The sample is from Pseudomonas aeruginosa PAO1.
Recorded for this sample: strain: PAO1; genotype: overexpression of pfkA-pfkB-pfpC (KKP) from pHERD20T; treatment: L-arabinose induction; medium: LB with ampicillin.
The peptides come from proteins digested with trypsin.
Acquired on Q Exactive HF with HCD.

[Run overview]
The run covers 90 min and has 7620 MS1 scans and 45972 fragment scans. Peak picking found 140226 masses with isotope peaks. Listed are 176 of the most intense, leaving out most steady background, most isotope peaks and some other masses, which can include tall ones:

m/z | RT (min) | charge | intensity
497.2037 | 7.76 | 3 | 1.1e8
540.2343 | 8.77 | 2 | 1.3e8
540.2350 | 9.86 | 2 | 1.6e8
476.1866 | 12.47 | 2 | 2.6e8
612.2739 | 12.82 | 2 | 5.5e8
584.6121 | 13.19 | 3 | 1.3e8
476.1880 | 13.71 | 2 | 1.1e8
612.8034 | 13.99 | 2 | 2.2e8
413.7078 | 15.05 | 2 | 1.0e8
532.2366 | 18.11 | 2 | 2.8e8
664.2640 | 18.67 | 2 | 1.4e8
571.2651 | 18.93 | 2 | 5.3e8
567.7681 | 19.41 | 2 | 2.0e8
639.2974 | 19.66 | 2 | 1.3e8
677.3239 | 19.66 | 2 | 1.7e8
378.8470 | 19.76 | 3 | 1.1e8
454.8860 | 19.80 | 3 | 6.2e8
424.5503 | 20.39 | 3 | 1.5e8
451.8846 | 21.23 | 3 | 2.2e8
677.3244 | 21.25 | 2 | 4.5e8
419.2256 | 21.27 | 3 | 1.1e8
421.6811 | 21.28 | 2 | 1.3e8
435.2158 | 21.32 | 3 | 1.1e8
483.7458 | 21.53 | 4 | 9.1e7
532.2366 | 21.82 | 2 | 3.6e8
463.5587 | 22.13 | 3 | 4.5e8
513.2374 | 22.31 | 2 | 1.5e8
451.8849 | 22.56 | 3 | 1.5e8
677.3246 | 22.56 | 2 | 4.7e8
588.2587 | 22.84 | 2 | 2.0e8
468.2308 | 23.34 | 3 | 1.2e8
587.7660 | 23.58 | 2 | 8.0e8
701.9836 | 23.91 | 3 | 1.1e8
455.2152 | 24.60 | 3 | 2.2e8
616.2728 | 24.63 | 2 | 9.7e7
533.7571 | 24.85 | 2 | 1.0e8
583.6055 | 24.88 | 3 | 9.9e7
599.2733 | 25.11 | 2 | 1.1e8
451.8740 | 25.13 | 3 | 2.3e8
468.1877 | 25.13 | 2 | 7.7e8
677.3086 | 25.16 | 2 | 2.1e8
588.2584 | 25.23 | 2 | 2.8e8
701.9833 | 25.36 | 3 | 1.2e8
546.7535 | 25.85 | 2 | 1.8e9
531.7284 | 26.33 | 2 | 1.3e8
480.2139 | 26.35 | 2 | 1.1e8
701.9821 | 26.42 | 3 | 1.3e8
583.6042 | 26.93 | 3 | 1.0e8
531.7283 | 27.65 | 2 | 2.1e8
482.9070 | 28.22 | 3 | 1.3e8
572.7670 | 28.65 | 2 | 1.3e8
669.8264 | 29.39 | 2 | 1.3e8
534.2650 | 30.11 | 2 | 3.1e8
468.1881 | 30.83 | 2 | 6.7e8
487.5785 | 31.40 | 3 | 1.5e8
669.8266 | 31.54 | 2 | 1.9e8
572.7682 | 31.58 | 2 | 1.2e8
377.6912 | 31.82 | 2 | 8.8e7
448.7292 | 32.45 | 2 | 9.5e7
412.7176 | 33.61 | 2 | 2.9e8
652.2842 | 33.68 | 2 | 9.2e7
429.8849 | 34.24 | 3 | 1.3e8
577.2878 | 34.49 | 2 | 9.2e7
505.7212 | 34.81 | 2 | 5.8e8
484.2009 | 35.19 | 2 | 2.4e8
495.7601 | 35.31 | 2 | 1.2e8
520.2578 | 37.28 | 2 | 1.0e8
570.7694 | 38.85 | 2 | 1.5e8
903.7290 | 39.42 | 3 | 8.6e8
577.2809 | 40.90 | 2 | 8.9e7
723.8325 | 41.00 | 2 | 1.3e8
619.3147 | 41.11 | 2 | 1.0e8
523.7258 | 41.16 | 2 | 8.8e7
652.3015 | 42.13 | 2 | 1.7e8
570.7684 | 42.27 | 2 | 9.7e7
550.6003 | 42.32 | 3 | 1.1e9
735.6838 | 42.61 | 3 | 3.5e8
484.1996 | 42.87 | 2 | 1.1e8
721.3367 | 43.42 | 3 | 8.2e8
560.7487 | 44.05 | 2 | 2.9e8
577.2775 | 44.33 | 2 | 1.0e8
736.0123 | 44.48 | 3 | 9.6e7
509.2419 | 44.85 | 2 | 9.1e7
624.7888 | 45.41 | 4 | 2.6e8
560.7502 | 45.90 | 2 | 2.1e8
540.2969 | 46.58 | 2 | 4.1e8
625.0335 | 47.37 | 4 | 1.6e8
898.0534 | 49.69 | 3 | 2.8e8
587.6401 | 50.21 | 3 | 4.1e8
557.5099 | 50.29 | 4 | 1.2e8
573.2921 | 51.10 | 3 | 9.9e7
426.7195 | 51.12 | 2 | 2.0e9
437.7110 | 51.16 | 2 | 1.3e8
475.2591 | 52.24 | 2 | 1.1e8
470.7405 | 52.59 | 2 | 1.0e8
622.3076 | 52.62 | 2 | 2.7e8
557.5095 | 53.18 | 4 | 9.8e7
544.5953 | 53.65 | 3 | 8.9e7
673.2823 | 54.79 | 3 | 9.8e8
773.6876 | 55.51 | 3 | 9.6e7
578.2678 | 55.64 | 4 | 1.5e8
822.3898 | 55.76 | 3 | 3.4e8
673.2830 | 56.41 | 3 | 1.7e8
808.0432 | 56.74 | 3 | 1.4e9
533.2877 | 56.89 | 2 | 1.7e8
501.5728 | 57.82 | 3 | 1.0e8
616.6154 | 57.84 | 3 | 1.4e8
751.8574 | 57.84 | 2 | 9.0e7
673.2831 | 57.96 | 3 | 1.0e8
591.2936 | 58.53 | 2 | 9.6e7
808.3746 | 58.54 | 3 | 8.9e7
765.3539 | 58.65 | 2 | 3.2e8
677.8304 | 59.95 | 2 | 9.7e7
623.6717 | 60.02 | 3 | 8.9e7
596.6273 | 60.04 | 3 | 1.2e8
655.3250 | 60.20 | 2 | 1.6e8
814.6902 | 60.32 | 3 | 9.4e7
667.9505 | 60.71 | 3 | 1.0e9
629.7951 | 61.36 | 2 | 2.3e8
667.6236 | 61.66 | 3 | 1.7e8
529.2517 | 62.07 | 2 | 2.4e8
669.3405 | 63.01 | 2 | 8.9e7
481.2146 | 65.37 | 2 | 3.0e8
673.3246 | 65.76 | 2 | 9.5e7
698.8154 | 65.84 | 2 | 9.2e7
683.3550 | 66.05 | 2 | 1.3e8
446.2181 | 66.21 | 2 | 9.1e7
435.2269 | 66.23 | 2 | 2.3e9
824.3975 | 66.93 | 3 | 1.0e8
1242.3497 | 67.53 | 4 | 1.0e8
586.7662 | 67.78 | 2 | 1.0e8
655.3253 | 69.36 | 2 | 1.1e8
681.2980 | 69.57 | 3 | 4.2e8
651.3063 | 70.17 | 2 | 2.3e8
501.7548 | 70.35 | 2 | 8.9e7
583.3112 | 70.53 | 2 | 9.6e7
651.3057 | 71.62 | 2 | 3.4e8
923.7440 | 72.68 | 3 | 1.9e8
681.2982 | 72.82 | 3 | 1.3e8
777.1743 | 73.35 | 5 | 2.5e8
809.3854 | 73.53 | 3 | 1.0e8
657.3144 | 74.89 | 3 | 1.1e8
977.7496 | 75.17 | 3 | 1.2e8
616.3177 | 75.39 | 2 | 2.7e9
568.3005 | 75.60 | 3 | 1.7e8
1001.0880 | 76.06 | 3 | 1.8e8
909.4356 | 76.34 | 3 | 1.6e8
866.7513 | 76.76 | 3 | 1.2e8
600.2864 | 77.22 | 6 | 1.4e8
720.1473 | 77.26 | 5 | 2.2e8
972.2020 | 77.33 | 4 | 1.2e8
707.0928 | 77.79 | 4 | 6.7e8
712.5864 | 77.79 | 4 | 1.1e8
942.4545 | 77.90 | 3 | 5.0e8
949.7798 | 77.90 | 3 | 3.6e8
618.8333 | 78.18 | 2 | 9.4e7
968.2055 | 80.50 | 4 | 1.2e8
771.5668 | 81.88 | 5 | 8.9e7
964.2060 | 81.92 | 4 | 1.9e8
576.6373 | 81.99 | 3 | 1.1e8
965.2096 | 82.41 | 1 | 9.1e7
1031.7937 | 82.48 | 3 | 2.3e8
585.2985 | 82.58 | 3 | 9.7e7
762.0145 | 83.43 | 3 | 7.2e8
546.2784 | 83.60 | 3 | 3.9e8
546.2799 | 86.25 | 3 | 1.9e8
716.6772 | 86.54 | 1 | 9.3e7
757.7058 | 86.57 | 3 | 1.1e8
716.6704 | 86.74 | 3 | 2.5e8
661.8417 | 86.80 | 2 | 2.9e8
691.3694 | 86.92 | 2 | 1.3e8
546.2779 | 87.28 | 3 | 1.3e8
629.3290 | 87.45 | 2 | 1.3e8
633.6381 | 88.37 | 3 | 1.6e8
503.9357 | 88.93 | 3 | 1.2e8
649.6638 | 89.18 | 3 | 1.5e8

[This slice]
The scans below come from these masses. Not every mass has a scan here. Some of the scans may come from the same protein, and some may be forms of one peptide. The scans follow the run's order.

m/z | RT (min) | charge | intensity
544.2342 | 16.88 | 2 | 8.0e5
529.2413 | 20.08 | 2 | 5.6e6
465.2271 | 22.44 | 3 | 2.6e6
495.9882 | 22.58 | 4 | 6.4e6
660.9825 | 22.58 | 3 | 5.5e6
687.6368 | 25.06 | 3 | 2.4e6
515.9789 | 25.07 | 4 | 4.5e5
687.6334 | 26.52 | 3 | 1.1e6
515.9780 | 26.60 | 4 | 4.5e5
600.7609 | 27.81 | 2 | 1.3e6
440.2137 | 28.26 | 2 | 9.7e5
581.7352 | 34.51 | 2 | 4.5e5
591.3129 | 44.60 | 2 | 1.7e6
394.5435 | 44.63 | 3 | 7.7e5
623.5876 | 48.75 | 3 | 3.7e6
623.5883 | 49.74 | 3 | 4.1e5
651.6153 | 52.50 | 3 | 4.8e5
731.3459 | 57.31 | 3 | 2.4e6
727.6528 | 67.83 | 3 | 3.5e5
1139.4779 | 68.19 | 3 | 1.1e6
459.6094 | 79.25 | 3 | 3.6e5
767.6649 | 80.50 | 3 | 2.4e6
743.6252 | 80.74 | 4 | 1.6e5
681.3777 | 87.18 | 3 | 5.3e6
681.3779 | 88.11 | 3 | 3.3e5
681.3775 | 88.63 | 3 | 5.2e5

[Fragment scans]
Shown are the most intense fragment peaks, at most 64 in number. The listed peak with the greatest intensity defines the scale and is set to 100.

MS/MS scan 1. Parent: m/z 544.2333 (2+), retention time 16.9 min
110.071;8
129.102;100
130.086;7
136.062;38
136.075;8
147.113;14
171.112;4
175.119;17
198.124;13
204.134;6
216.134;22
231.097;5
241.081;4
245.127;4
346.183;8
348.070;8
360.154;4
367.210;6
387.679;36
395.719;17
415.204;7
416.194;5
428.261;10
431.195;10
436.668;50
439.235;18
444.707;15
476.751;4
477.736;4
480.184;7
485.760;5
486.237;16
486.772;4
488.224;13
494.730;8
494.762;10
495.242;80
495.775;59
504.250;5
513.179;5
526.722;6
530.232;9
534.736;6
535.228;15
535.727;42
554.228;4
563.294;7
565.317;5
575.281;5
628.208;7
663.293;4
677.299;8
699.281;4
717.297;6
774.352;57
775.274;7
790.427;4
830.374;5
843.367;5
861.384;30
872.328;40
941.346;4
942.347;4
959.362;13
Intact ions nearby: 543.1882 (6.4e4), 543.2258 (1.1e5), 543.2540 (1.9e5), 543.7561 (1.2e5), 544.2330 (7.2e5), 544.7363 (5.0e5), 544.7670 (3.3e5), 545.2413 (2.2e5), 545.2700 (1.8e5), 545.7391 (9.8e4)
Fragment matches:
m/z 175.119: y1 +R
m/z 346.183: y3 +GN
m/z 513.179: y4 +S[+79.9663]
m/z 628.208: y5 +D
m/z 775.274: y6 +F
m/z 872.328: y7 +P
m/z 436.668: y7 2+
m/z 959.362: y8 +S
m/z 480.184: y8 2+
m/z 216.134: b2 +KS
m/z 575.281: b5 +PFD
m/z 415.204: y4-H3PO4
m/z 530.232: y5-H3PO4
m/z 677.299: y6-H3PO4
m/z 774.352: y7-H3PO4
m/z 387.679: y7-H3PO4 2+
m/z 861.384: y8-H3PO4
m/z 941.346: y8-H2O
m/z 431.195: y8-H3PO4 2+
m/z 198.124: b2-H2O
m/z 495.242: parent-H3PO4 2+
m/z 535.228: parent-H2O 2+
m/z 245.127: internal-PF
m/z 360.154: internal-PFD
m/z 942.347: y8-H2O iso1
Rank 1: KSPFDS[+79.9663]GNR 99%

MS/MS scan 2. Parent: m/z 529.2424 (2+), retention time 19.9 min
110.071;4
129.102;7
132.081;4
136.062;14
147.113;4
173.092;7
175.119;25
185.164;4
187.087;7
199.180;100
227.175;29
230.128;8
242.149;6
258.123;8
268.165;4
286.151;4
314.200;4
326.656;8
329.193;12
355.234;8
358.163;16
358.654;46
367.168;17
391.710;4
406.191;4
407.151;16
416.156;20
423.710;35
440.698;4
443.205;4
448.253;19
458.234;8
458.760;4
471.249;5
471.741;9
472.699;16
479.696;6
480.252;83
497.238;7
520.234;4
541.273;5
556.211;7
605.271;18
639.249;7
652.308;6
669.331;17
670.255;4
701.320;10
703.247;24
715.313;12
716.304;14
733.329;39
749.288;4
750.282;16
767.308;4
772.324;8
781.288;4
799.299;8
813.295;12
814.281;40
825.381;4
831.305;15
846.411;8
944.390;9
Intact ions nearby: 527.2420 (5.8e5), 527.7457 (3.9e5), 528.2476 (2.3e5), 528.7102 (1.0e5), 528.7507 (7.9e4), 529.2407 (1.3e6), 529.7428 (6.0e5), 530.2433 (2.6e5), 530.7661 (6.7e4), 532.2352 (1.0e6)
Fragment matches:
m/z 175.119: y1 +R
m/z 556.211: y4 +ET[+79.9663]A
m/z 703.247: y5 +M[+15.9949]
m/z 944.390: y7 +QL
m/z 472.699: y7 2+
m/z 242.149: b2 +LQ
m/z 355.234: b3 +L
m/z 329.193: y3-H3PO4
m/z 458.234: y4-H3PO4
m/z 605.271: y5-H3PO4
m/z 639.249: y5-CH4SO
m/z 799.299: y6-NH3
m/z 846.411: y7-H3PO4
m/z 423.710: y7-H3PO4 2+
m/z 440.698: y7-CH4SO 2+
m/z 480.252: parent-H3PO4 2+
m/z 497.238: parent-CH4SO 2+
m/z 520.234: parent-H2O 2+
Rank 1: LQLM[+15.9949]ET[+79.9663]AR 90%

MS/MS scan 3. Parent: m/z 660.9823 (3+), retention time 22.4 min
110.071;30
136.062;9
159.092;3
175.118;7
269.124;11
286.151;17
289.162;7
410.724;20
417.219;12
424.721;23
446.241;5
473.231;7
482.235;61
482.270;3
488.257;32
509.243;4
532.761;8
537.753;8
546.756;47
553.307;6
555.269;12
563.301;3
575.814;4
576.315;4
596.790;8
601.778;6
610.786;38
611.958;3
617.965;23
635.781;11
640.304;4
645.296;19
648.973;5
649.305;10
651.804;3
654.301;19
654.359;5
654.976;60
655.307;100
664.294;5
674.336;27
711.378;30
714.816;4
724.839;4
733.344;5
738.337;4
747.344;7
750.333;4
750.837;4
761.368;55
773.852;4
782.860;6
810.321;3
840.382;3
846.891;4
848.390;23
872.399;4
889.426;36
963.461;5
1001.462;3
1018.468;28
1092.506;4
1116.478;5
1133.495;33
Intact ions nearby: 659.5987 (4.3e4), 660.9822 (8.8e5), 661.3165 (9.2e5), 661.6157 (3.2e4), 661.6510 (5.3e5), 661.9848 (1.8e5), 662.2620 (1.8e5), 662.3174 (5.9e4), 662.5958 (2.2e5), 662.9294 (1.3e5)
Fragment matches:
m/z 175.118: y1 +R
m/z 289.162: y2 +N
m/z 417.219: y3 +Q
m/z 488.257: y4 +A
m/z 674.336: y5 +W
m/z 761.368: y6 +S
m/z 889.426: y7 +Q
m/z 1018.468: y8 +E
m/z 1133.495: y9 +D
m/z 635.781: y10 2+ +H
m/z 664.294: y11 2+ +G
m/z 714.816: y12 2+ +T
m/z 750.333: y13 2+ +A
m/z 848.390: y15 2+ +PV
m/z 617.965: y16 3+ +R
m/z 286.151: b2 +ER
m/z 482.270: b4 +PV
m/z 553.307: b5 +A
m/z 654.359: b6 +T
m/z 711.378: b7 +G
m/z 424.721: b8 2+ +H
m/z 963.461: b9 +D
m/z 482.235: b9 2+
m/z 1092.506: b10 +E
m/z 546.756: b10 2+
m/z 610.786: b11 2+ +Q
m/z 654.301: b12 2+ +S
m/z 747.344: b13 2+ +W
m/z 782.860: b14 2+ +A
m/z 846.891: b15 2+ +Q
m/z 872.399: y7-NH3
m/z 1116.478: y9-NH3
m/z 269.124: b2-NH3
m/z 473.231: b9-H2O 2+
m/z 537.753: b10-H2O 2+
m/z 601.778: b11-H2O 2+
m/z 645.296: b12-H2O 2+
m/z 738.337: b13-H2O 2+
m/z 773.852: b14-H2O 2+
m/z 654.976: parent-H2O 3+
m/z 655.307: parent-NH3 3+
m/z 110.071: imm H
m/z 159.092: imm W
m/z 750.837: y13 2+ iso1
Rank 1: ERPVATGHDEQSWAQNR 99%

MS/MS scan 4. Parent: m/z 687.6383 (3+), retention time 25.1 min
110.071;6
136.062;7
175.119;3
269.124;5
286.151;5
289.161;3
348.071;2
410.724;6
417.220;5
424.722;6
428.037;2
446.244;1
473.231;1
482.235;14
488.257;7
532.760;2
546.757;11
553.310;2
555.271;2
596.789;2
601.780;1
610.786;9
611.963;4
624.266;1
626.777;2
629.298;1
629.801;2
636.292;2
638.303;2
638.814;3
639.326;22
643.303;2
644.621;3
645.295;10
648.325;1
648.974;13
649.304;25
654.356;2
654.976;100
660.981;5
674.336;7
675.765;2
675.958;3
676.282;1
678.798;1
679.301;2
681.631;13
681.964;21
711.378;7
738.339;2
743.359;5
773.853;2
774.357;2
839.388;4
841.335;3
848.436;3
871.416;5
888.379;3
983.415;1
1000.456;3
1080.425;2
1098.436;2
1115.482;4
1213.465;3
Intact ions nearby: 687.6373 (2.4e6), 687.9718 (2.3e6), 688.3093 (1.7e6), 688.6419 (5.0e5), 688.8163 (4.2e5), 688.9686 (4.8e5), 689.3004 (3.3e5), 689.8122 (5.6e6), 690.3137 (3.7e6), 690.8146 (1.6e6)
Compared with scan 3, this peptide measures about 79.97 Da heavier. Shared peaks include that scan's b9 2+, b10 2+, b11 2+, y1, y2, y3, y4 and y5. Shifted by that mass, divided by the ion's charge: that scan's y6 to 841.335, y8 to 1098.436, y9 to 1213.465, y10 2+ to 675.765, y15 2+ to 888.379.
Fragment matches:
m/z 175.119: y1 +R
m/z 289.161: y2 +N
m/z 417.220: y3 +Q
m/z 488.257: y4 +A
m/z 674.336: y5 +W
m/z 841.335: y6 +S[+79.9663]
m/z 1098.436: y8 +EQ
m/z 1213.465: y9 +D
m/z 675.765: y10 2+ +H
m/z 888.379: y15 2+
m/z 644.621: y16 3+ +R
m/z 286.151: b2 +ER
m/z 553.310: b5 +PVA
m/z 654.356: b6 +T
m/z 711.378: b7 +G
m/z 848.436: b8 +H
m/z 424.722: b8 2+
m/z 482.235: b9 2+ +D
m/z 546.757: b10 2+ +E
m/z 610.786: b11 2+ +Q
m/z 743.359: y6-H3PO4
m/z 871.416: y7-H3PO4
m/z 1000.456: y8-H3PO4
m/z 1080.425: y8-H2O
m/z 1115.482: y9-H3PO4
m/z 626.777: y10-H3PO4 2+
m/z 839.388: y15-H3PO4 2+
m/z 269.124: b2-NH3
m/z 473.231: b9-H2O 2+
m/z 601.780: b11-H2O 2+
m/z 645.295: b12-H3PO4 2+
m/z 738.339: b13-H3PO4 2+
m/z 773.853: b14-H3PO4 2+
m/z 654.976: parent-H3PO4 3+
m/z 681.631: parent-H2O 3+
m/z 681.964: parent-NH3 3+
m/z 110.071: imm H
m/z 774.357: b14-H3PO4 2+ iso1
Rank 1: ERPVATGHDEQS[+79.9663]WAQNR 99%

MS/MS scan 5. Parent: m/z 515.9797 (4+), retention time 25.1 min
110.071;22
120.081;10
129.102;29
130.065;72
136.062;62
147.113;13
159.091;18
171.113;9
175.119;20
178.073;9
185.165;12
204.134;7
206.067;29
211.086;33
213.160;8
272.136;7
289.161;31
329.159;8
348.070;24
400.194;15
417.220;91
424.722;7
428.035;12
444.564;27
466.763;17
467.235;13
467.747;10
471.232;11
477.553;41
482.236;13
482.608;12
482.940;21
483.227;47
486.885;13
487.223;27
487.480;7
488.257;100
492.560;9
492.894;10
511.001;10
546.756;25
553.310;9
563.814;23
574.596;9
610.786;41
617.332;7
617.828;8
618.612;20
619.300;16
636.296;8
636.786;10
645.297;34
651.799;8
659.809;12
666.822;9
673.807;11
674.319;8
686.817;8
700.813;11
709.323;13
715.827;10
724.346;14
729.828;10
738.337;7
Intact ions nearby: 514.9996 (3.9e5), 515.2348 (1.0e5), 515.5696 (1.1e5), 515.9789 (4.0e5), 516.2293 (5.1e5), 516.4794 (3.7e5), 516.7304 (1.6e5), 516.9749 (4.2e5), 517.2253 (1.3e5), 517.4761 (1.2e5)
The same neutral mass as scan 4, at another charge and at about the same time. Recurring here: that scan's b8 2+, b9 2+, b10 2+, b11 2+, y1, y2, y3 and y4.
Fragment matches:
m/z 175.119: y1 +R
m/z 289.161: y2 +N
m/z 417.220: y3 +Q
m/z 488.257: y4 +A
m/z 553.310: b5
m/z 424.722: b8 2+ +TGH
m/z 482.236: b9 2+ +D
m/z 546.756: b10 2+ +E
m/z 610.786: b11 2+ +Q
m/z 272.136: y2-NH3
m/z 400.194: y3-NH3
m/z 471.232: y4-NH3
m/z 329.159: y5-NH3 2+
m/z 645.297: b12-H3PO4 2+
m/z 738.337: b13-H3PO4 2+
m/z 110.071: imm H
m/z 159.091: imm W
Rank 1: ERPVATGHDEQS[+79.9663]WAQNR 99%

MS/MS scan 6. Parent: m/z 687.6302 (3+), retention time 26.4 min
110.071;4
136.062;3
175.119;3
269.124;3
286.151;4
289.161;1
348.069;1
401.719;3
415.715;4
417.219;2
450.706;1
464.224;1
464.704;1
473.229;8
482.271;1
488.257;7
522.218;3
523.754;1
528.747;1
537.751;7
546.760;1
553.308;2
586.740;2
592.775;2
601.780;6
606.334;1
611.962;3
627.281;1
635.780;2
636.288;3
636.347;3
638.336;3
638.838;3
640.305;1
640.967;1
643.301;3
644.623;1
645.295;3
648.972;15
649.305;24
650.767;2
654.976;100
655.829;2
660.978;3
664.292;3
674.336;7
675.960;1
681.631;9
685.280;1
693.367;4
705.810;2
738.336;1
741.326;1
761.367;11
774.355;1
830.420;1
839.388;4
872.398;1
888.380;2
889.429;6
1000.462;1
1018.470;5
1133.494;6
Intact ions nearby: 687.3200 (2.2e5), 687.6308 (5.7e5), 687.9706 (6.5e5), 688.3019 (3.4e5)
Same neutral mass as scan 5, at another charge. A modification may sit on another residue here, which would move the fragments between the two sites. Shared peaks include scan 5's b5, y1, y2, y3 and y4.
Fragment matches:
m/z 175.119: y1 +R
m/z 289.161: y2 +N
m/z 417.219: y3 +Q
m/z 488.257: y4 +A
m/z 674.336: y5 +W
m/z 761.367: y6 +S
m/z 889.429: y7 +Q
m/z 1018.470: y8 +E
m/z 1133.494: y9 +D
m/z 635.780: y10 2+ +H
m/z 664.292: y11 2+ +G
m/z 888.380: y15 2+
m/z 644.623: y16 3+ +R
m/z 286.151: b2 +ER
m/z 482.271: b4 +PV
m/z 553.308: b5 +A
m/z 464.704: b8 2+ +T[+79.9663]GH
m/z 522.218: b9 2+ +D
m/z 586.740: b10 2+ +E
m/z 650.767: b11 2+ +Q
m/z 872.398: y7-NH3
m/z 1000.462: y8-H2O
m/z 705.810: y12-H3PO4 2+
m/z 741.326: y13-H3PO4 2+
m/z 839.388: y15-H3PO4 2+
m/z 269.124: b2-NH3
m/z 636.347: b6-H3PO4
m/z 693.367: b7-H3PO4
m/z 830.420: b8-H3PO4
m/z 415.715: b8-H3PO4 2+
m/z 473.229: b9-H3PO4 2+
m/z 537.751: b10-H3PO4 2+
m/z 601.780: b11-H3PO4 2+
m/z 645.295: b12-H3PO4 2+
m/z 685.280: b12-H2O 2+
m/z 738.336: b13-H3PO4 2+
m/z 654.976: parent-H3PO4 3+
m/z 681.631: parent-H2O 3+
m/z 110.071: imm H
Rank 1: ERPVAT[+79.9663]GHDEQSWAQNR 90%

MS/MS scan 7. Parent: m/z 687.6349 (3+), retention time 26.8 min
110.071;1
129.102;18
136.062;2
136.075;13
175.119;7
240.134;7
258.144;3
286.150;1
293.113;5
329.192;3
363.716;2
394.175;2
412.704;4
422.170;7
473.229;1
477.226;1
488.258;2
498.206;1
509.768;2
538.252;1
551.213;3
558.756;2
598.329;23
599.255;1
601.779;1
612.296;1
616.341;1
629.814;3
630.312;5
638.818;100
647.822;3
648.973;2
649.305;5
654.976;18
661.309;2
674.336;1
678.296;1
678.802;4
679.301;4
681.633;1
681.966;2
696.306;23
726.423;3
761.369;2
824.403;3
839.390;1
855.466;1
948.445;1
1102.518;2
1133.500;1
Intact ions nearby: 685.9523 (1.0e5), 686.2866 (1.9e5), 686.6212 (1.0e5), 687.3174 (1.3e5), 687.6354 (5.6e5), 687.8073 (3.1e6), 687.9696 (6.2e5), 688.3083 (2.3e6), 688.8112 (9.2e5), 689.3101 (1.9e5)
Same precursor as scan 4, but 2 min later. A modification may sit on another residue here, which would move the fragments between the two sites. Shared peaks include scan 4's b2, y1, y4 and y5.
Fragment matches:
m/z 175.119: y1 +R
m/z 488.258: y4 +AQN
m/z 674.336: y5 +W
m/z 761.369: y6 +S
m/z 1133.500: y9 +DEQ
m/z 286.150: b2 +ER
m/z 839.390: y15-H3PO4 2+
m/z 473.229: b9-H3PO4 2+
m/z 601.779: b11-H3PO4 2+
m/z 654.976: parent-H3PO4 3+
m/z 681.633: parent-H2O 3+
m/z 681.966: parent-NH3 3+
m/z 110.071: imm H
Rank 1: ERPVAT[+79.9663]GHDEQSWAQNR 90%

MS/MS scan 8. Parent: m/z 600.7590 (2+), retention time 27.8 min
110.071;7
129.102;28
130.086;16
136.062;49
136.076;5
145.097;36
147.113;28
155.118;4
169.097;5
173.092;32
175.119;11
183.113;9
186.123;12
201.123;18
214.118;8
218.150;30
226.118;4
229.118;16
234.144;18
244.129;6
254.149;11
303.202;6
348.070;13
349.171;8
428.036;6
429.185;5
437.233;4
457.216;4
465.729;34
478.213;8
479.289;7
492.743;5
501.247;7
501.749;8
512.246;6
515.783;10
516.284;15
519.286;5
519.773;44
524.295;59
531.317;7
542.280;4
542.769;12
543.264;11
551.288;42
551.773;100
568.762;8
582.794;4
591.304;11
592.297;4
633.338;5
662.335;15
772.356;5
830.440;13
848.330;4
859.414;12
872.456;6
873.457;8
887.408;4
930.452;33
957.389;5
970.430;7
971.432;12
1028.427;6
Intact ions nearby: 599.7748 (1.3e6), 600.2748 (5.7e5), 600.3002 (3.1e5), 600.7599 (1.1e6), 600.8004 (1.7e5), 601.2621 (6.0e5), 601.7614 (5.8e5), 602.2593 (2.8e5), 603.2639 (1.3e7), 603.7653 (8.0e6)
Fragment matches:
m/z 147.113: y1 +K
m/z 234.144: y2 +S
m/z 349.171: y3 +D
m/z 478.213: y4 +E
m/z 662.335: y6 +AL
m/z 957.389: y8 +S[+79.9663]Q
m/z 1028.427: y9 +A
m/z 173.092: b2 +TA
m/z 244.129: b3 +A
m/z 129.102: y1-H2O
m/z 130.086: y1-NH3
m/z 859.414: y8-H3PO4
m/z 930.452: y9-H3PO4
m/z 465.729: y9-H3PO4 2+
m/z 501.247: y10-H3PO4 2+
m/z 226.118: b3-H2O
m/z 512.246: b6-H3PO4
m/z 145.097: a2
m/z 551.773: parent-H3PO4 2+
Rank 1: TAAS[+79.9663]QALEDSK 99%

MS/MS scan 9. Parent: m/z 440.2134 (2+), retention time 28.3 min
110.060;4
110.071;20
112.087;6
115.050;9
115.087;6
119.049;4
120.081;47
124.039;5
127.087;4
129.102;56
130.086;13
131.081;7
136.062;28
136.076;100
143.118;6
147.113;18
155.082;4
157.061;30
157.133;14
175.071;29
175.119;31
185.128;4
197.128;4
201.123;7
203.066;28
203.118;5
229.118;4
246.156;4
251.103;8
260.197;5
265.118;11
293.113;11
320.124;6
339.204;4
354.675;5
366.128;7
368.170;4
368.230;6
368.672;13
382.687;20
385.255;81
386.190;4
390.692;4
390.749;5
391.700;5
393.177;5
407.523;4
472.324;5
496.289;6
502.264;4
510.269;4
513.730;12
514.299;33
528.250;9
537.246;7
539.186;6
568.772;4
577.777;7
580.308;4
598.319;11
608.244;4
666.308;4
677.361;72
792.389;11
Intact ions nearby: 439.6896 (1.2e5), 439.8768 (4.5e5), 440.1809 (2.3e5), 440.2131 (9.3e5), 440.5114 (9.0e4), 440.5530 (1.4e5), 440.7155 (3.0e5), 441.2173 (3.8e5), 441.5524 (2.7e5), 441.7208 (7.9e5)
Fragment matches:
m/z 175.119: y1 +R
m/z 385.255: y3 +PL
m/z 514.299: y4 +E
m/z 677.361: y5 +Y
m/z 792.389: y6 +D
m/z 203.066: b2 +SD
m/z 366.128: b3 +Y
m/z 368.230: y3-NH3
m/z 496.289: y4-H2O
m/z 175.071: a2
m/z 265.118: internal-YE-CO
m/z 293.113: internal-YE
m/z 112.087: imm R-NH3
m/z 136.076: imm Y
Rank 1: SDYEPLR 95%

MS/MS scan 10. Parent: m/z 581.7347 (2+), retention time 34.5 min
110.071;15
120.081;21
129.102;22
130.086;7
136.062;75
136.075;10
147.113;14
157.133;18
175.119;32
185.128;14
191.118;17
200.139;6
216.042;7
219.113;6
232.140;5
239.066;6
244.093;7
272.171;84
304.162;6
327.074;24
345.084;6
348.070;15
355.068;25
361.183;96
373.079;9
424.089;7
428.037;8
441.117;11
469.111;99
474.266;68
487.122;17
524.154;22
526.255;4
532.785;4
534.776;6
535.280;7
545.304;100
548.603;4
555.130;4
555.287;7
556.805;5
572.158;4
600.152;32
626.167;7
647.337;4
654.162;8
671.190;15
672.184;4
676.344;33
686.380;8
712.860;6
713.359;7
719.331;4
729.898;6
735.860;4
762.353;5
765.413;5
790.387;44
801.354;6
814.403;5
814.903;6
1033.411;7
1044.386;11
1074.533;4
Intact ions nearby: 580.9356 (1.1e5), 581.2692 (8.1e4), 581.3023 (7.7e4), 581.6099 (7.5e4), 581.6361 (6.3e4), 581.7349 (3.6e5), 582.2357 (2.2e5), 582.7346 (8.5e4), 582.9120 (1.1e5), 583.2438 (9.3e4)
Fragment matches:
m/z 175.119: y1 +R
m/z 304.162: y2 +E
m/z 361.183: y3 +G
m/z 474.266: y4 +L
m/z 545.304: y5 +A
m/z 676.344: y6 +M
m/z 790.387: y7 +N
m/z 1033.411: y8 +Y[+79.9663]
m/z 373.079: b2 +EY[+79.9663]
m/z 487.122: b3 +N
m/z 355.068: b2-H2O
m/z 469.111: b3-H2O
m/z 600.152: b4-H2O
m/z 671.190: b5-H2O
m/z 345.084: a2
m/z 157.133: internal-AL-CO
m/z 185.128: internal-AL
m/z 136.075: imm Y
m/z 216.042: imm Y(ph)
Rank 1: EY[+79.9663]NMALGER 99%

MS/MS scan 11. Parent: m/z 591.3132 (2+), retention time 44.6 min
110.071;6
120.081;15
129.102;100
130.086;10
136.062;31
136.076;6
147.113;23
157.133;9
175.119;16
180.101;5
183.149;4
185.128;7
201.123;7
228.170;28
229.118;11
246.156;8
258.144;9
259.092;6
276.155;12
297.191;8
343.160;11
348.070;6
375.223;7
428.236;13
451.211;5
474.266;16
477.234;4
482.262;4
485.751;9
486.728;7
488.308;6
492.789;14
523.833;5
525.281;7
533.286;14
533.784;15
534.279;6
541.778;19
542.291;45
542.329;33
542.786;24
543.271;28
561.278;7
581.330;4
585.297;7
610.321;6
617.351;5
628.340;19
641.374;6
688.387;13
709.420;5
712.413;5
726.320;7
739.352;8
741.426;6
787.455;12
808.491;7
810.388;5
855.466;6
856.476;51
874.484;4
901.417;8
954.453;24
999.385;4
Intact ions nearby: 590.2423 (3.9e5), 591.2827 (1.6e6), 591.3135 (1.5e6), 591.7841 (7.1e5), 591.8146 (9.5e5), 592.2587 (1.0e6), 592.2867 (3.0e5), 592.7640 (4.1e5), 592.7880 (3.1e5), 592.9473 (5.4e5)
Fragment matches:
m/z 147.113: y1 +K
m/z 276.155: y2 +E
m/z 375.223: y3 +V
m/z 488.308: y4 +L
m/z 617.351: y5 +E
m/z 688.387: y6 +A
m/z 787.455: y7 +V
m/z 954.453: y8 +S[+79.9663]
m/z 541.778: y9 2+ +K
m/z 228.170: b2 +VK
m/z 129.102: y1-H2O
m/z 130.086: y1-NH3
m/z 258.144: y2-H2O
m/z 856.476: y8-H3PO4
m/z 492.789: y9-H3PO4 2+
m/z 297.191: b3-H3PO4
m/z 709.420: b7-H3PO4
m/z 808.491: b8-H3PO4
m/z 542.329: parent-H3PO4 2+
Rank 1: VKS[+79.9663]VAELVEK 99%

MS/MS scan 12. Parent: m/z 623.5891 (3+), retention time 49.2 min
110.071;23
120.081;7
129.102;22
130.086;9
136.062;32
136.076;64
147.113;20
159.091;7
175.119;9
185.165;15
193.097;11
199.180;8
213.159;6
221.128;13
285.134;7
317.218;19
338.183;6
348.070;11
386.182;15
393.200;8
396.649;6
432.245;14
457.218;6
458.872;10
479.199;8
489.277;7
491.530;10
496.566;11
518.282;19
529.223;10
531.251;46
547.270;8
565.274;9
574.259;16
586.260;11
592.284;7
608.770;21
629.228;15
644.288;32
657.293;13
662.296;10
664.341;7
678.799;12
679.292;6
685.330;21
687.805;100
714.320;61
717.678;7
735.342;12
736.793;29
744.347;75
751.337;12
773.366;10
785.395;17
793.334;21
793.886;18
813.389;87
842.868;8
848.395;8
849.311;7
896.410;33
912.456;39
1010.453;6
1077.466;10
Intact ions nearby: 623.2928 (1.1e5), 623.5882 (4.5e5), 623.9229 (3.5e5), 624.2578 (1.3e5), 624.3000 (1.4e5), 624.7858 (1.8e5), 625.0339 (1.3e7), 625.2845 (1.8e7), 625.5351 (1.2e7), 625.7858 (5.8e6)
Fragment matches:
m/z 175.119: y1 +R
m/z 629.228: y5
m/z 396.649: y6 2+ +Y
m/z 849.311: y7 +G
m/z 285.134: b2 +FH
m/z 386.182: b3 +T
m/z 685.330: b6 +ELG
m/z 848.395: b7 +Y
m/z 1077.466: b10 +GDG
m/z 531.251: y5-H3PO4
m/z 751.337: y7-H3PO4
m/z 110.071: imm H
m/z 120.081: imm F
m/z 136.076: imm Y
Rank 1: FHTELGYGDGYGST[+79.9663]ER 50%; or FHTELGYGDGYGS[+79.9663]TER 45%
The peaks do not settle the modification site.

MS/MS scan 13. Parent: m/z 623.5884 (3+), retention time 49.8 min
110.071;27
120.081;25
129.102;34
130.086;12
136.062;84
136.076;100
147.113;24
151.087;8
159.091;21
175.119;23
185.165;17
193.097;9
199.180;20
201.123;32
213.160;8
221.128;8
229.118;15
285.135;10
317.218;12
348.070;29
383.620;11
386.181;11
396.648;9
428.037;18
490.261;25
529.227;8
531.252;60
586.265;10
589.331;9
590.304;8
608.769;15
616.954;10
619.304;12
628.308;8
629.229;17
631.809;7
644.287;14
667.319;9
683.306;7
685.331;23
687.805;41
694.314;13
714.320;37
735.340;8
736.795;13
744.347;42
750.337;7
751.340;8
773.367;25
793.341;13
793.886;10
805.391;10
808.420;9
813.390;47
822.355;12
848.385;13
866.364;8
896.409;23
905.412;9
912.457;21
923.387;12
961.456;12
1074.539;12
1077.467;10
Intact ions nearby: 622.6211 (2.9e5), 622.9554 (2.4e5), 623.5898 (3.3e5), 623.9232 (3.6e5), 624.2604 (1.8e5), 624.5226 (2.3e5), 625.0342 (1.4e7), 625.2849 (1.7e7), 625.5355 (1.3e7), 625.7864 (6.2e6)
Fragment matches:
m/z 175.119: y1 +R
m/z 629.229: y5
m/z 396.648: y6 2+ +Y
m/z 285.135: b2 +FH
m/z 386.181: b3 +T
m/z 628.308: b5 +EL
m/z 685.331: b6 +G
m/z 848.385: b7 +Y
m/z 905.412: b8 +G
m/z 1077.467: b10 +DG
m/z 531.252: y5-H3PO4
m/z 694.314: y6-H3PO4
m/z 751.340: y7-H3PO4
m/z 866.364: y8-H3PO4
m/z 923.387: y9-H3PO4
m/z 667.319: b6-H2O
m/z 110.071: imm H
m/z 120.081: imm F
m/z 136.076: imm Y
Rank 1: FHTELGYGDGYGS[+79.9663]TER 50%; or FHTELGYGDGYGST[+79.9663]ER 50%
The peaks do not settle the modification site.

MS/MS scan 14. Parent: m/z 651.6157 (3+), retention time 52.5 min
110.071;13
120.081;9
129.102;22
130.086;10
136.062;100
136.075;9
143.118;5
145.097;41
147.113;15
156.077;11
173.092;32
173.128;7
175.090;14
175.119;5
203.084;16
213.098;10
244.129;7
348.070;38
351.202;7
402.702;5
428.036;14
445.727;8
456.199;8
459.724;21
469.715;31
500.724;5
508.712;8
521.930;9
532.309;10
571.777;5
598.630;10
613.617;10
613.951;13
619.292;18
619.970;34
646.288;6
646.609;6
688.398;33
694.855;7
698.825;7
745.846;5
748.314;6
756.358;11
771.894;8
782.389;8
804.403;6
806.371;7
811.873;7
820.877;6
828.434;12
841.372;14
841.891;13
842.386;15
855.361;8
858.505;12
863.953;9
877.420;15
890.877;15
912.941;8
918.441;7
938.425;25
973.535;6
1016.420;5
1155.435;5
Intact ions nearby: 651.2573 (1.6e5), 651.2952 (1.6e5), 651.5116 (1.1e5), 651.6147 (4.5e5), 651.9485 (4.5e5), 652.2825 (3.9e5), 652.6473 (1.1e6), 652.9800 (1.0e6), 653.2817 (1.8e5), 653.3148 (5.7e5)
Fragment matches:
m/z 156.077: y1 +H
m/z 213.098: y2 +G
m/z 456.199: y4 +GW
m/z 855.361: y15 2+
m/z 890.877: y16 2+ +A
m/z 173.092: b2 +TA
m/z 244.129: b3 +A
m/z 698.825: y13-H3PO4 2+
m/z 806.371: y15-H3PO4 2+
m/z 841.891: y16-H3PO4 2+
m/z 145.097: a2
m/z 110.071: imm H
m/z 842.386: y16-H3PO4 2+ iso1
Rank 1: TAASQALEDSKS[+79.9663]DIGWGH 55%; or TAASQALEDS[+79.9663]KSDIGWGH 35%
The peaks do not settle the modification site.

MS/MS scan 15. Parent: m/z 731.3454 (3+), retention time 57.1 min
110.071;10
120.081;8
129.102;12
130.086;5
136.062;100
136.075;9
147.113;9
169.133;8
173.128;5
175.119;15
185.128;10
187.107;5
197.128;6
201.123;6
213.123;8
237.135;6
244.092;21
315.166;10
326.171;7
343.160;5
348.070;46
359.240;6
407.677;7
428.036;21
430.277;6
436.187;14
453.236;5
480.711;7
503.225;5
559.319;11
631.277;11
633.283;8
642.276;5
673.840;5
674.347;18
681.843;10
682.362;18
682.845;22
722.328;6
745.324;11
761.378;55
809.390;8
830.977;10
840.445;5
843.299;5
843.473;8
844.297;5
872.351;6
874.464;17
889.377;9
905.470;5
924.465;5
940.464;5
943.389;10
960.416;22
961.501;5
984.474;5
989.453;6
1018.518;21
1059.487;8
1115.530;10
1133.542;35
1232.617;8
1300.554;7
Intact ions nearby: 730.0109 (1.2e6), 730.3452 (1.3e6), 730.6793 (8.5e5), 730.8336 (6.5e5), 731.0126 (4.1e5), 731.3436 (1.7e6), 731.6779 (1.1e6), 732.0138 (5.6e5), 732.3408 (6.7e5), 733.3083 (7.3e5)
Fragment matches:
m/z 175.119: y1 +R
m/z 359.240: y3 +AL
m/z 430.277: y4 +A
m/z 559.319: y5 +E
m/z 674.347: y6 +D
m/z 761.378: y7 +S
m/z 874.464: y8 +L
m/z 961.501: y9 +S
m/z 1018.518: y10 +G
m/z 1133.542: y11 +D
m/z 1232.617: y12 +V
m/z 503.225: b5
m/z 631.277: b7 +GA
m/z 745.324: b8 +N
m/z 889.377: b10 +SG
m/z 960.416: b11 +A
m/z 1059.487: b12 +V
m/z 1115.530: y11-H2O
m/z 872.351: b10-NH3
m/z 943.389: b11-NH3
m/z 1300.554: b15-H2O
m/z 315.166: internal-SGAV
m/z 343.160: internal-GAVD
m/z 136.075: imm Y
Rank 1: PNAGYGANSGAVDGSLSDEAALR 99%

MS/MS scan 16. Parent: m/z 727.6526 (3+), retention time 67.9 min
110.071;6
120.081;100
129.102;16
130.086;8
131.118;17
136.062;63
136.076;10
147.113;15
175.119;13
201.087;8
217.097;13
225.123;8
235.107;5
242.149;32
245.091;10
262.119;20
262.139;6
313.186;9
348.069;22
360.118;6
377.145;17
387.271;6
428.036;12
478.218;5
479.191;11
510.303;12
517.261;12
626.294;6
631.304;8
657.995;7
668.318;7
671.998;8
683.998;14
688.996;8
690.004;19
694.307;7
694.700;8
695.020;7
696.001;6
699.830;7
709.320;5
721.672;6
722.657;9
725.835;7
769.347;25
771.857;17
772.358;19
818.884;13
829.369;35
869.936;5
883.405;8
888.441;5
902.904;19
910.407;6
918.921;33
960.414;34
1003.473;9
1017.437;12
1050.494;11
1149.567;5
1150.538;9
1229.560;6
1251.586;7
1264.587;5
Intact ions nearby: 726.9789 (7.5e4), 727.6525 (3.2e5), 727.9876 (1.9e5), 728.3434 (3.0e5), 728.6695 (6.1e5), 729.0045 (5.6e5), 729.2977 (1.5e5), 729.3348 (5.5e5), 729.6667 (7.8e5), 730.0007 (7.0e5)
Fragment matches:
m/z 147.113: y1 +K
m/z 262.139: y2 +D
m/z 517.261: y5 +PSA
m/z 631.304: y6 +N
m/z 888.441: y8 +EK
m/z 1003.473: y9 +D
m/z 1150.538: y10 +F
m/z 1251.586: y11 +T
m/z 626.294: y11 2+
m/z 699.830: y12 2+ +F
m/z 771.857: y14 2+ +GS
m/z 829.369: y15 2+ +D
m/z 902.904: y16 2+ +F
m/z 1017.437: y18 2+ +ND
m/z 262.119: b2 +FN
m/z 377.145: b3 +D
m/z 960.414: b17 2+
m/z 129.102: y1-H2O
m/z 130.086: y1-NH3
m/z 245.091: b2-NH3
m/z 360.118: b3-NH3
m/z 217.097: internal-SF-H2O
m/z 235.107: internal-SF
m/z 120.081: imm F
m/z 772.358: y14 2+ iso1
Rank 1: FNDFDGSFTFDEKNPSADK 99%

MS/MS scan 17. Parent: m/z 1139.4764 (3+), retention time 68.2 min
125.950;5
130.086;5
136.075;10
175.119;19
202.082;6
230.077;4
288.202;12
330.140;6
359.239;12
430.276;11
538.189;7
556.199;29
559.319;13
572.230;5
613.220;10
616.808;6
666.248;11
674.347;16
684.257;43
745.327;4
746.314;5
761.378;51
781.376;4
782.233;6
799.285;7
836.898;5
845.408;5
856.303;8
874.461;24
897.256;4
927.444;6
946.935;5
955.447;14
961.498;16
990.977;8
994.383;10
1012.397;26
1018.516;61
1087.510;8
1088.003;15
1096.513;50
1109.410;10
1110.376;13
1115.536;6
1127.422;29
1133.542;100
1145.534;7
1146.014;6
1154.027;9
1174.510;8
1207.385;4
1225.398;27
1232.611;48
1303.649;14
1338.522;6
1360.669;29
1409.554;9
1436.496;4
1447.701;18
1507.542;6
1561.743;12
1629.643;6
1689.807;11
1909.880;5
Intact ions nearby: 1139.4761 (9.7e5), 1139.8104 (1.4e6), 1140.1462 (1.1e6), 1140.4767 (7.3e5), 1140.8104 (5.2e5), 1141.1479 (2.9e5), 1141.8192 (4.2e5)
Relative to scan 15, the neutral mass is about 1224.39 Da heavier. Shared peaks include scan 15's y5, y6, y7, y8, y9, y10, y11 and y12.
Fragment matches:
m/z 175.119: y1 +R
m/z 288.202: y2 +L
m/z 359.239: y3 +A
m/z 430.276: y4 +A
m/z 559.319: y5 +E
m/z 674.347: y6 +D
m/z 761.378: y7 +S
m/z 874.461: y8 +L
m/z 961.498: y9 +S
m/z 1018.516: y10 +G
m/z 1133.542: y11 +D
m/z 1232.611: y12 +V
m/z 616.808: y12 2+
m/z 1303.649: y13 +A
m/z 1360.669: y14 +G
m/z 1447.701: y15 +S
m/z 1561.743: y16 +N
m/z 781.376: y16 2+
m/z 1689.807: y18 +GA
m/z 845.408: y18 2+
m/z 1909.880: y20 +GY
m/z 955.447: y20 2+
m/z 1096.513: y23 2+ +PNA
m/z 1154.027: y24 2+ +D
m/z 230.077: b3 +GGD
m/z 782.233: b9
m/z 897.256: b10 +N[+0.9840]
m/z 1110.376: b13 +GGV
m/z 1225.398: b14 +D
m/z 1436.496: b16 +PN
m/z 1507.542: b17 +A
m/z 1115.536: y11-H2O
m/z 836.898: y18-NH3 2+
m/z 946.935: y20-NH3 2+
m/z 1087.510: y23-H2O 2+
m/z 1088.003: y23-NH3 2+
m/z 556.199: b7-H3PO4
m/z 613.220: b8-H3PO4
m/z 684.257: b9-H3PO4
m/z 799.285: b10-H3PO4
m/z 856.303: b11-H3PO4
m/z 1012.397: b13-H3PO4
m/z 1127.422: b14-H3PO4
m/z 1207.385: b14-H2O
m/z 1338.522: b16-H3PO4
m/z 1409.554: b17-H3PO4
m/z 1629.643: b19-H3PO4
m/z 202.082: a3
m/z 330.140: internal-GANS
m/z 136.075: imm Y
Rank 1: GGDAS[+79.9663]GEGAN[+0.9840]GGVDPNAGYGANSGAVDGSLSDEAALR 90%

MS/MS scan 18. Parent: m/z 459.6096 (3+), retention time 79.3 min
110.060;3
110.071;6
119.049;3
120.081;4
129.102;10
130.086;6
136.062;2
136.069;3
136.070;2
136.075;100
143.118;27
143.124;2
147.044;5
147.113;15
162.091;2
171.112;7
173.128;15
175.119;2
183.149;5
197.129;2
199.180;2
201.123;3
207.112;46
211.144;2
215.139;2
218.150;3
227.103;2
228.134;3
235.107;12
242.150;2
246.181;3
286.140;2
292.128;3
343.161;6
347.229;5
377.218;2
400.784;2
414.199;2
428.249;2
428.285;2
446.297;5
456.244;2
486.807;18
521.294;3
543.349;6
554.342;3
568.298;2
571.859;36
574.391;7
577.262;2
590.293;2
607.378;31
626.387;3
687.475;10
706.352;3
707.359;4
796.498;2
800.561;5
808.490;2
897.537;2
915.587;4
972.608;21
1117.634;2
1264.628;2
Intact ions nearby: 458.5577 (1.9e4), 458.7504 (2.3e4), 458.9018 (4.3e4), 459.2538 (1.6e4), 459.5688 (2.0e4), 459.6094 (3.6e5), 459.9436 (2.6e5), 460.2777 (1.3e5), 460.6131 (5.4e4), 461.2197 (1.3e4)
Fragment matches:
m/z 147.113: y1 +K
m/z 246.181: y2 +V
m/z 347.229: y3 +T
m/z 446.297: y4 +V
m/z 574.391: y5 +K
m/z 687.475: y6 +I
m/z 800.561: y7 +I
m/z 400.784: y7 2+
m/z 915.587: y8 +D
m/z 972.608: y9 +G
m/z 486.807: y9 2+
m/z 543.349: y10 2+ +I
m/z 571.859: y11 2+ +G
m/z 607.378: y12 2+ +A
m/z 235.107: b2 +YA
m/z 292.128: b3 +G
m/z 577.262: b6 +IGD
m/z 129.102: y1-H2O
m/z 130.086: y1-NH3
m/z 428.285: y4-H2O
m/z 215.139: y4-NH3 2+
m/z 207.112: a2
m/z 143.118: internal-GI-CO
m/z 171.112: internal-GI
m/z 173.128: internal-VT-CO
m/z 201.123: internal-VT
m/z 228.134: internal-GIG
m/z 242.150: internal-AGI
m/z 286.140: internal-IGD
m/z 343.161: internal-GIGD
m/z 136.075: imm Y
Rank 1: YAGIGDIIKVTVK 99%

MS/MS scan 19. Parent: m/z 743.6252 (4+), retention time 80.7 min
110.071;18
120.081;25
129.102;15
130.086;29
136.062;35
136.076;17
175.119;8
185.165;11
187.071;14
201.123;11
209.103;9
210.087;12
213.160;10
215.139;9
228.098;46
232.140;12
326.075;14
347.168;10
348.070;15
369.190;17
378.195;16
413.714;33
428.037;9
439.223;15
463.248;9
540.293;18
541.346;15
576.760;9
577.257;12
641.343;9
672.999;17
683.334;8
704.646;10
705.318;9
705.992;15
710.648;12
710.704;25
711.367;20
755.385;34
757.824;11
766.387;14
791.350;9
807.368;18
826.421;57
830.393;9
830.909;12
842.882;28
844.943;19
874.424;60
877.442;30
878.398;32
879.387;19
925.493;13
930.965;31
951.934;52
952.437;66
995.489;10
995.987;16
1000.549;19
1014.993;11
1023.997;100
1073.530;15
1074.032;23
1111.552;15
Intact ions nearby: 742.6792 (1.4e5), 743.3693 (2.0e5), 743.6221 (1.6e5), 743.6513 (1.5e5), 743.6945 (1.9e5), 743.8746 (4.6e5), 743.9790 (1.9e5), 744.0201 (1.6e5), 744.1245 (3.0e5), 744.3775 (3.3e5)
Fragment matches:
m/z 1000.549: y9
m/z 766.387: y14 2+
m/z 830.909: y15 2+ +E
m/z 874.424: y16 2+ +S
m/z 930.965: y17 2+ +I
m/z 995.489: y18 2+ +E
m/z 1023.997: y19 2+ +G
m/z 1073.530: y20 2+ +V
m/z 209.103: b2 +HA
m/z 540.293: b5 +LAF
m/z 641.343: b6 +T
m/z 755.385: b7 +N
m/z 378.195: b7 2+
m/z 826.421: b8 +A
m/z 413.714: b8 2+
m/z 925.493: b9 +V
m/z 463.248: b9 2+
m/z 1111.552: b11 +GE
m/z 129.102: y1-H2O
m/z 130.086: y1-NH3
m/z 1014.993: y19-H2O 2+
m/z 369.190: b7-H2O 2+
m/z 187.071: internal-GE
m/z 201.123: internal-IS
m/z 215.139: internal-LT
m/z 110.071: imm H
m/z 120.081: imm F
m/z 995.987: y18 2+ iso1
m/z 1074.032: y20 2+ iso1
Rank 1: HALAFTNAVGEISEAEGHHPGLLTEWGK 90%

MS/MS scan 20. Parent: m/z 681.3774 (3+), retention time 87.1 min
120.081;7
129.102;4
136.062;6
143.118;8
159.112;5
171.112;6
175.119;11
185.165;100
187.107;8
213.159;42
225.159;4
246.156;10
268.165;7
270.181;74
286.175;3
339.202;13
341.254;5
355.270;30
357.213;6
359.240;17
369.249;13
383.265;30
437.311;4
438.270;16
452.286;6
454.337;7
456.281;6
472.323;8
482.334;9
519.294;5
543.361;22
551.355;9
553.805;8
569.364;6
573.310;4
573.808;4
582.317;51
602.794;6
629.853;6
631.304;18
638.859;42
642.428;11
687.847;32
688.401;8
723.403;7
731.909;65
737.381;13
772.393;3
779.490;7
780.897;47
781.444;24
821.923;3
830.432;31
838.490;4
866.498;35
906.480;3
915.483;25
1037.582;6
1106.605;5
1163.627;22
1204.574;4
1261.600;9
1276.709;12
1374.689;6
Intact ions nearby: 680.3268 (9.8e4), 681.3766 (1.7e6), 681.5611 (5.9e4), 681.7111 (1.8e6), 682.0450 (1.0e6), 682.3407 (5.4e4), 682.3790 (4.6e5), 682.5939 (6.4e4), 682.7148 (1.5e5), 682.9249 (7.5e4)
Fragment matches:
m/z 175.119: y1 +R
m/z 246.156: y2 +A
m/z 359.240: y3 +L
m/z 472.323: y4 +I
m/z 543.361: y5 +A
m/z 642.428: y6 +V
m/z 779.490: y7 +H
m/z 1037.582: y10 +GNS
m/z 519.294: y10 2+
m/z 1204.574: y11 +S[+79.9663]
m/z 602.794: y11 2+
m/z 1261.600: y12 +G
m/z 631.304: y12 2+
m/z 1374.689: y13 +L
m/z 687.847: y13 2+
m/z 737.381: y14 2+ +V
m/z 780.897: y15 2+ +S
m/z 830.432: y16 2+ +V
m/z 915.483: y18 2+ +GL
m/z 213.159: b2 +LV
m/z 270.181: b3 +G
m/z 383.265: b4 +L
m/z 482.334: b5 +V
m/z 569.364: b6 +S
m/z 1106.605: y11-H3PO4
m/z 553.805: y11-H3PO4 2+
m/z 1163.627: y12-H3PO4
m/z 582.317: y12-H3PO4 2+
m/z 1276.709: y13-H3PO4
m/z 638.859: y13-H3PO4 2+
m/z 731.909: y15-H3PO4 2+
m/z 781.444: y16-H3PO4 2+
m/z 821.923: y16-NH3 2+
m/z 866.498: y18-H3PO4 2+
m/z 906.480: y18-H2O 2+
m/z 551.355: b6-H2O
m/z 185.165: a2
m/z 355.270: a4
m/z 454.337: a5
m/z 143.118: internal-GL-CO
m/z 159.112: internal-VS-CO
m/z 171.112: internal-GL
m/z 187.107: internal-VS
m/z 268.165: internal-VSV-H2O
m/z 286.175: internal-VSV
m/z 357.213: internal-GLVS
m/z 369.249: internal-VGLV
Rank 1: LVGLVSVLGS[+79.9663]GNSHVAILAR 98%

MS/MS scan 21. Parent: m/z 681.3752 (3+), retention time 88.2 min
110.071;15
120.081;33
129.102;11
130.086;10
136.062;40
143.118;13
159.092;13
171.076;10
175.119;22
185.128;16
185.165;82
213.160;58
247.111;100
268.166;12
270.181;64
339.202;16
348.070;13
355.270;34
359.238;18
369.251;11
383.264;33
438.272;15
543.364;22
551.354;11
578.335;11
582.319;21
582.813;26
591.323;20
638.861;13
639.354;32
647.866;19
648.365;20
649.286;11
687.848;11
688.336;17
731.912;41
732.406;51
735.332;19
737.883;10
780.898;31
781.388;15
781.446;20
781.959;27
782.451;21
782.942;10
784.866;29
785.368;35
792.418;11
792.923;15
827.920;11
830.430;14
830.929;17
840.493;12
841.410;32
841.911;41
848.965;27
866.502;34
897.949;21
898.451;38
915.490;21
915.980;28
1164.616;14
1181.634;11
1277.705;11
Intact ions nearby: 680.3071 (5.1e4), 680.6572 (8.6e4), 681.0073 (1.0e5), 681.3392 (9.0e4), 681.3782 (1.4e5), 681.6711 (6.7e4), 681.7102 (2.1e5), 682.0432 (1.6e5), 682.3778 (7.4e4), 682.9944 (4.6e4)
Fragment matches:
m/z 175.119: y1 +R
m/z 359.238: y3 +LA
m/z 543.364: y5 +AI
m/z 1181.634: y12
m/z 591.323: y12 2+
m/z 647.866: y13 2+ +L
m/z 780.898: y15 2+ +S[+79.9663]V
m/z 830.430: y16 2+ +V
m/z 915.490: y18 2+ +GL
m/z 213.160: b2 +LV
m/z 270.181: b3 +G
m/z 383.264: b4 +L
m/z 1164.616: y12-NH3
m/z 582.319: y12-H2O 2+
m/z 582.813: y12-NH3 2+
m/z 1277.705: y13-NH3
m/z 638.861: y13-H2O 2+
m/z 639.354: y13-NH3 2+
m/z 731.912: y15-H3PO4 2+
m/z 781.446: y16-H3PO4 2+
m/z 866.502: y18-H3PO4 2+
m/z 551.354: b6-H3PO4
m/z 185.165: a2
m/z 355.270: a4
m/z 185.128: internal-AI
m/z 369.251: internal-VGLV
m/z 110.071: imm H
m/z 648.365: y13 2+ iso1
m/z 830.929: y16 2+ iso1
Rank 1: LVGLVS[+79.9663]VLGSGNSHVAILAR 40%; or LVGLVSVLGSGNS[+79.9663]HVAILAR 35%; or LVGLVSVLGS[+79.9663]GNSHVAILAR 20%
The peaks do not settle the modification site.

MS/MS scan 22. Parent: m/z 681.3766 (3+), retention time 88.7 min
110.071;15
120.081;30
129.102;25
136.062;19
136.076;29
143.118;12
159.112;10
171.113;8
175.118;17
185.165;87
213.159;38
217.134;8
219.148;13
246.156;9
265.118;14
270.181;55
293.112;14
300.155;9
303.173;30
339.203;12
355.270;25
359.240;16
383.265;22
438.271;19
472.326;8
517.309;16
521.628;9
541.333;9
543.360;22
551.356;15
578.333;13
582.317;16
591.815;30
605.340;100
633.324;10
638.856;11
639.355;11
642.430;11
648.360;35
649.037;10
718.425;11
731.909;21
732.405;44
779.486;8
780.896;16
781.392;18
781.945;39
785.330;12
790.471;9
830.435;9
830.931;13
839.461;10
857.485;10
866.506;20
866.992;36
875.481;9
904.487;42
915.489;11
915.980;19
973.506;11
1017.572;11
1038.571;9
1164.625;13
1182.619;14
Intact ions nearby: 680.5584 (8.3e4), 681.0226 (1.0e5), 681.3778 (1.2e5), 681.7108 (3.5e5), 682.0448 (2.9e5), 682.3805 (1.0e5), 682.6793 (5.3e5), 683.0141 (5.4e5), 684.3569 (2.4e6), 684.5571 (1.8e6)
The same precursor as scan 20, but 2 min later. The peaks in common include scan 20's y3, y4, y5, y6, y7, y15 2+, y16 2+ and y18 2+.
Fragment matches:
m/z 175.118: y1 +R
m/z 246.156: y2 +A
m/z 359.240: y3 +L
m/z 472.326: y4 +I
m/z 543.360: y5 +A
m/z 642.430: y6 +V
m/z 779.486: y7 +H
m/z 780.896: y15 2+
m/z 830.435: y16 2+ +V
m/z 915.489: y18 2+ +GL
m/z 213.159: b2 +LV
m/z 270.181: b3 +G
m/z 383.265: b4 +L
m/z 582.317: y12-H3PO4 2+
m/z 638.856: y13-H3PO4 2+
m/z 731.909: y15-H3PO4 2+
m/z 551.356: b6-H2O
m/z 185.165: a2
m/z 355.270: a4
m/z 110.071: imm H
m/z 639.355: y13-H3PO4 2+ iso1
m/z 781.392: y15 2+ iso1
m/z 830.931: y16 2+ iso1
Rank 1: LVGLVSVLGS[+79.9663]GNSHVAILAR 70%; or LVGLVSVLGSGNS[+79.9663]HVAILAR 25%
The peaks do not settle the modification site.

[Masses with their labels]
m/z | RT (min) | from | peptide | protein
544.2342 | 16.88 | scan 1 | KSPFDS[+79.9663]GNR | prfB
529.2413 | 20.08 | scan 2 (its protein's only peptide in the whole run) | LQLM[+15.9949]ET[+79.9663]AR | Uncharacterized protein (A0A3M5DZ25) (rests on one peptide)
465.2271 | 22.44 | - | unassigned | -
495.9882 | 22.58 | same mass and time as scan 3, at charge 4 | ERPVATGHDEQSWAQNR | pal
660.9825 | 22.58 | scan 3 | ERPVATGHDEQSWAQNR | pal
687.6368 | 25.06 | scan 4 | ERPVATGHDEQS[+79.9663]WAQNR | pal
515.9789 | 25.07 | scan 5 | ERPVATGHDEQS[+79.9663]WAQNR | pal
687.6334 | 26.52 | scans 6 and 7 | ERPVAT[+79.9663]GHDEQSWAQNR | pal
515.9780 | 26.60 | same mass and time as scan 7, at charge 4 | ERPVAT[+79.9663]GHDEQSWAQNR | pal
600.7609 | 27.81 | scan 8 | TAAS[+79.9663]QALEDSK | prfB
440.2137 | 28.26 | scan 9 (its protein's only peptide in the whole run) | SDYEPLR | bkdA1 (rests on one peptide)
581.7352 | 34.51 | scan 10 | EY[+79.9663]NMALGER | pal
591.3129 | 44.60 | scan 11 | VKS[+79.9663]VAELVEK | etfB
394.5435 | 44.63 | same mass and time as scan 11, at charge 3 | VKS[+79.9663]VAELVEK | etfB
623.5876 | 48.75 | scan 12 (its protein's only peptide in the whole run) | FHTELGYGDGYGST[+79.9663]ER (site uncertain) | opr86 (rests on one peptide)
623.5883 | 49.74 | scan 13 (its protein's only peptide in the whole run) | FHTELGYGDGYGS[+79.9663]TER (site uncertain) | opr86 (rests on one peptide)
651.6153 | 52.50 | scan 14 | TAASQALEDSKS[+79.9663]DIGWGH (site uncertain) | prfB
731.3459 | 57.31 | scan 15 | PNAGYGANSGAVDGSLSDEAALR | pal
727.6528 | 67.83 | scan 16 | FNDFDGSFTFDEKNPSADK | PA0423
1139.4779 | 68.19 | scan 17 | GGDAS[+79.9663]GEGAN[+0.9840]GGVDPNAGYGANSGAVDGSLSDEAALR | pal
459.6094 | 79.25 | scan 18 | YAGIGDIIKVTVK | rplN
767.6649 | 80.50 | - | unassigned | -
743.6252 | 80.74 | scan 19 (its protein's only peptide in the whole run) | HALAFTNAVGEISEAEGHHPGLLTEWGK | phhB (rests on one peptide)
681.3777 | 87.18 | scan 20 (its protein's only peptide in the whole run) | LVGLVSVLGS[+79.9663]GNSHVAILAR | ptsP (rests on one peptide)
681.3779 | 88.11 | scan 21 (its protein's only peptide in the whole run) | LVGLVS[+79.9663]VLGSGNSHVAILAR (site uncertain) | ptsP (rests on one peptide)
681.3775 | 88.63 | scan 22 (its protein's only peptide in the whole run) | LVGLVSVLGS[+79.9663]GNSHVAILAR (site uncertain) | ptsP (rests on one peptide)

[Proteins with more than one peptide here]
- Scans 1, 8 and 14: 3 peptides of Peptide chain release factor 2 (prfB, E1JGJ8). These scans cover residues 203-211 and 303-320 of its 364 residues.
- Scans 3, 4, 5, 6, 7, 10, 15 and 17: 4 peptides of Peptidoglycan-associated lipoprotein (pal, Q9I4Z4). These scans cover residues 26-62, 111-119 and 146-162 of its 168 residues.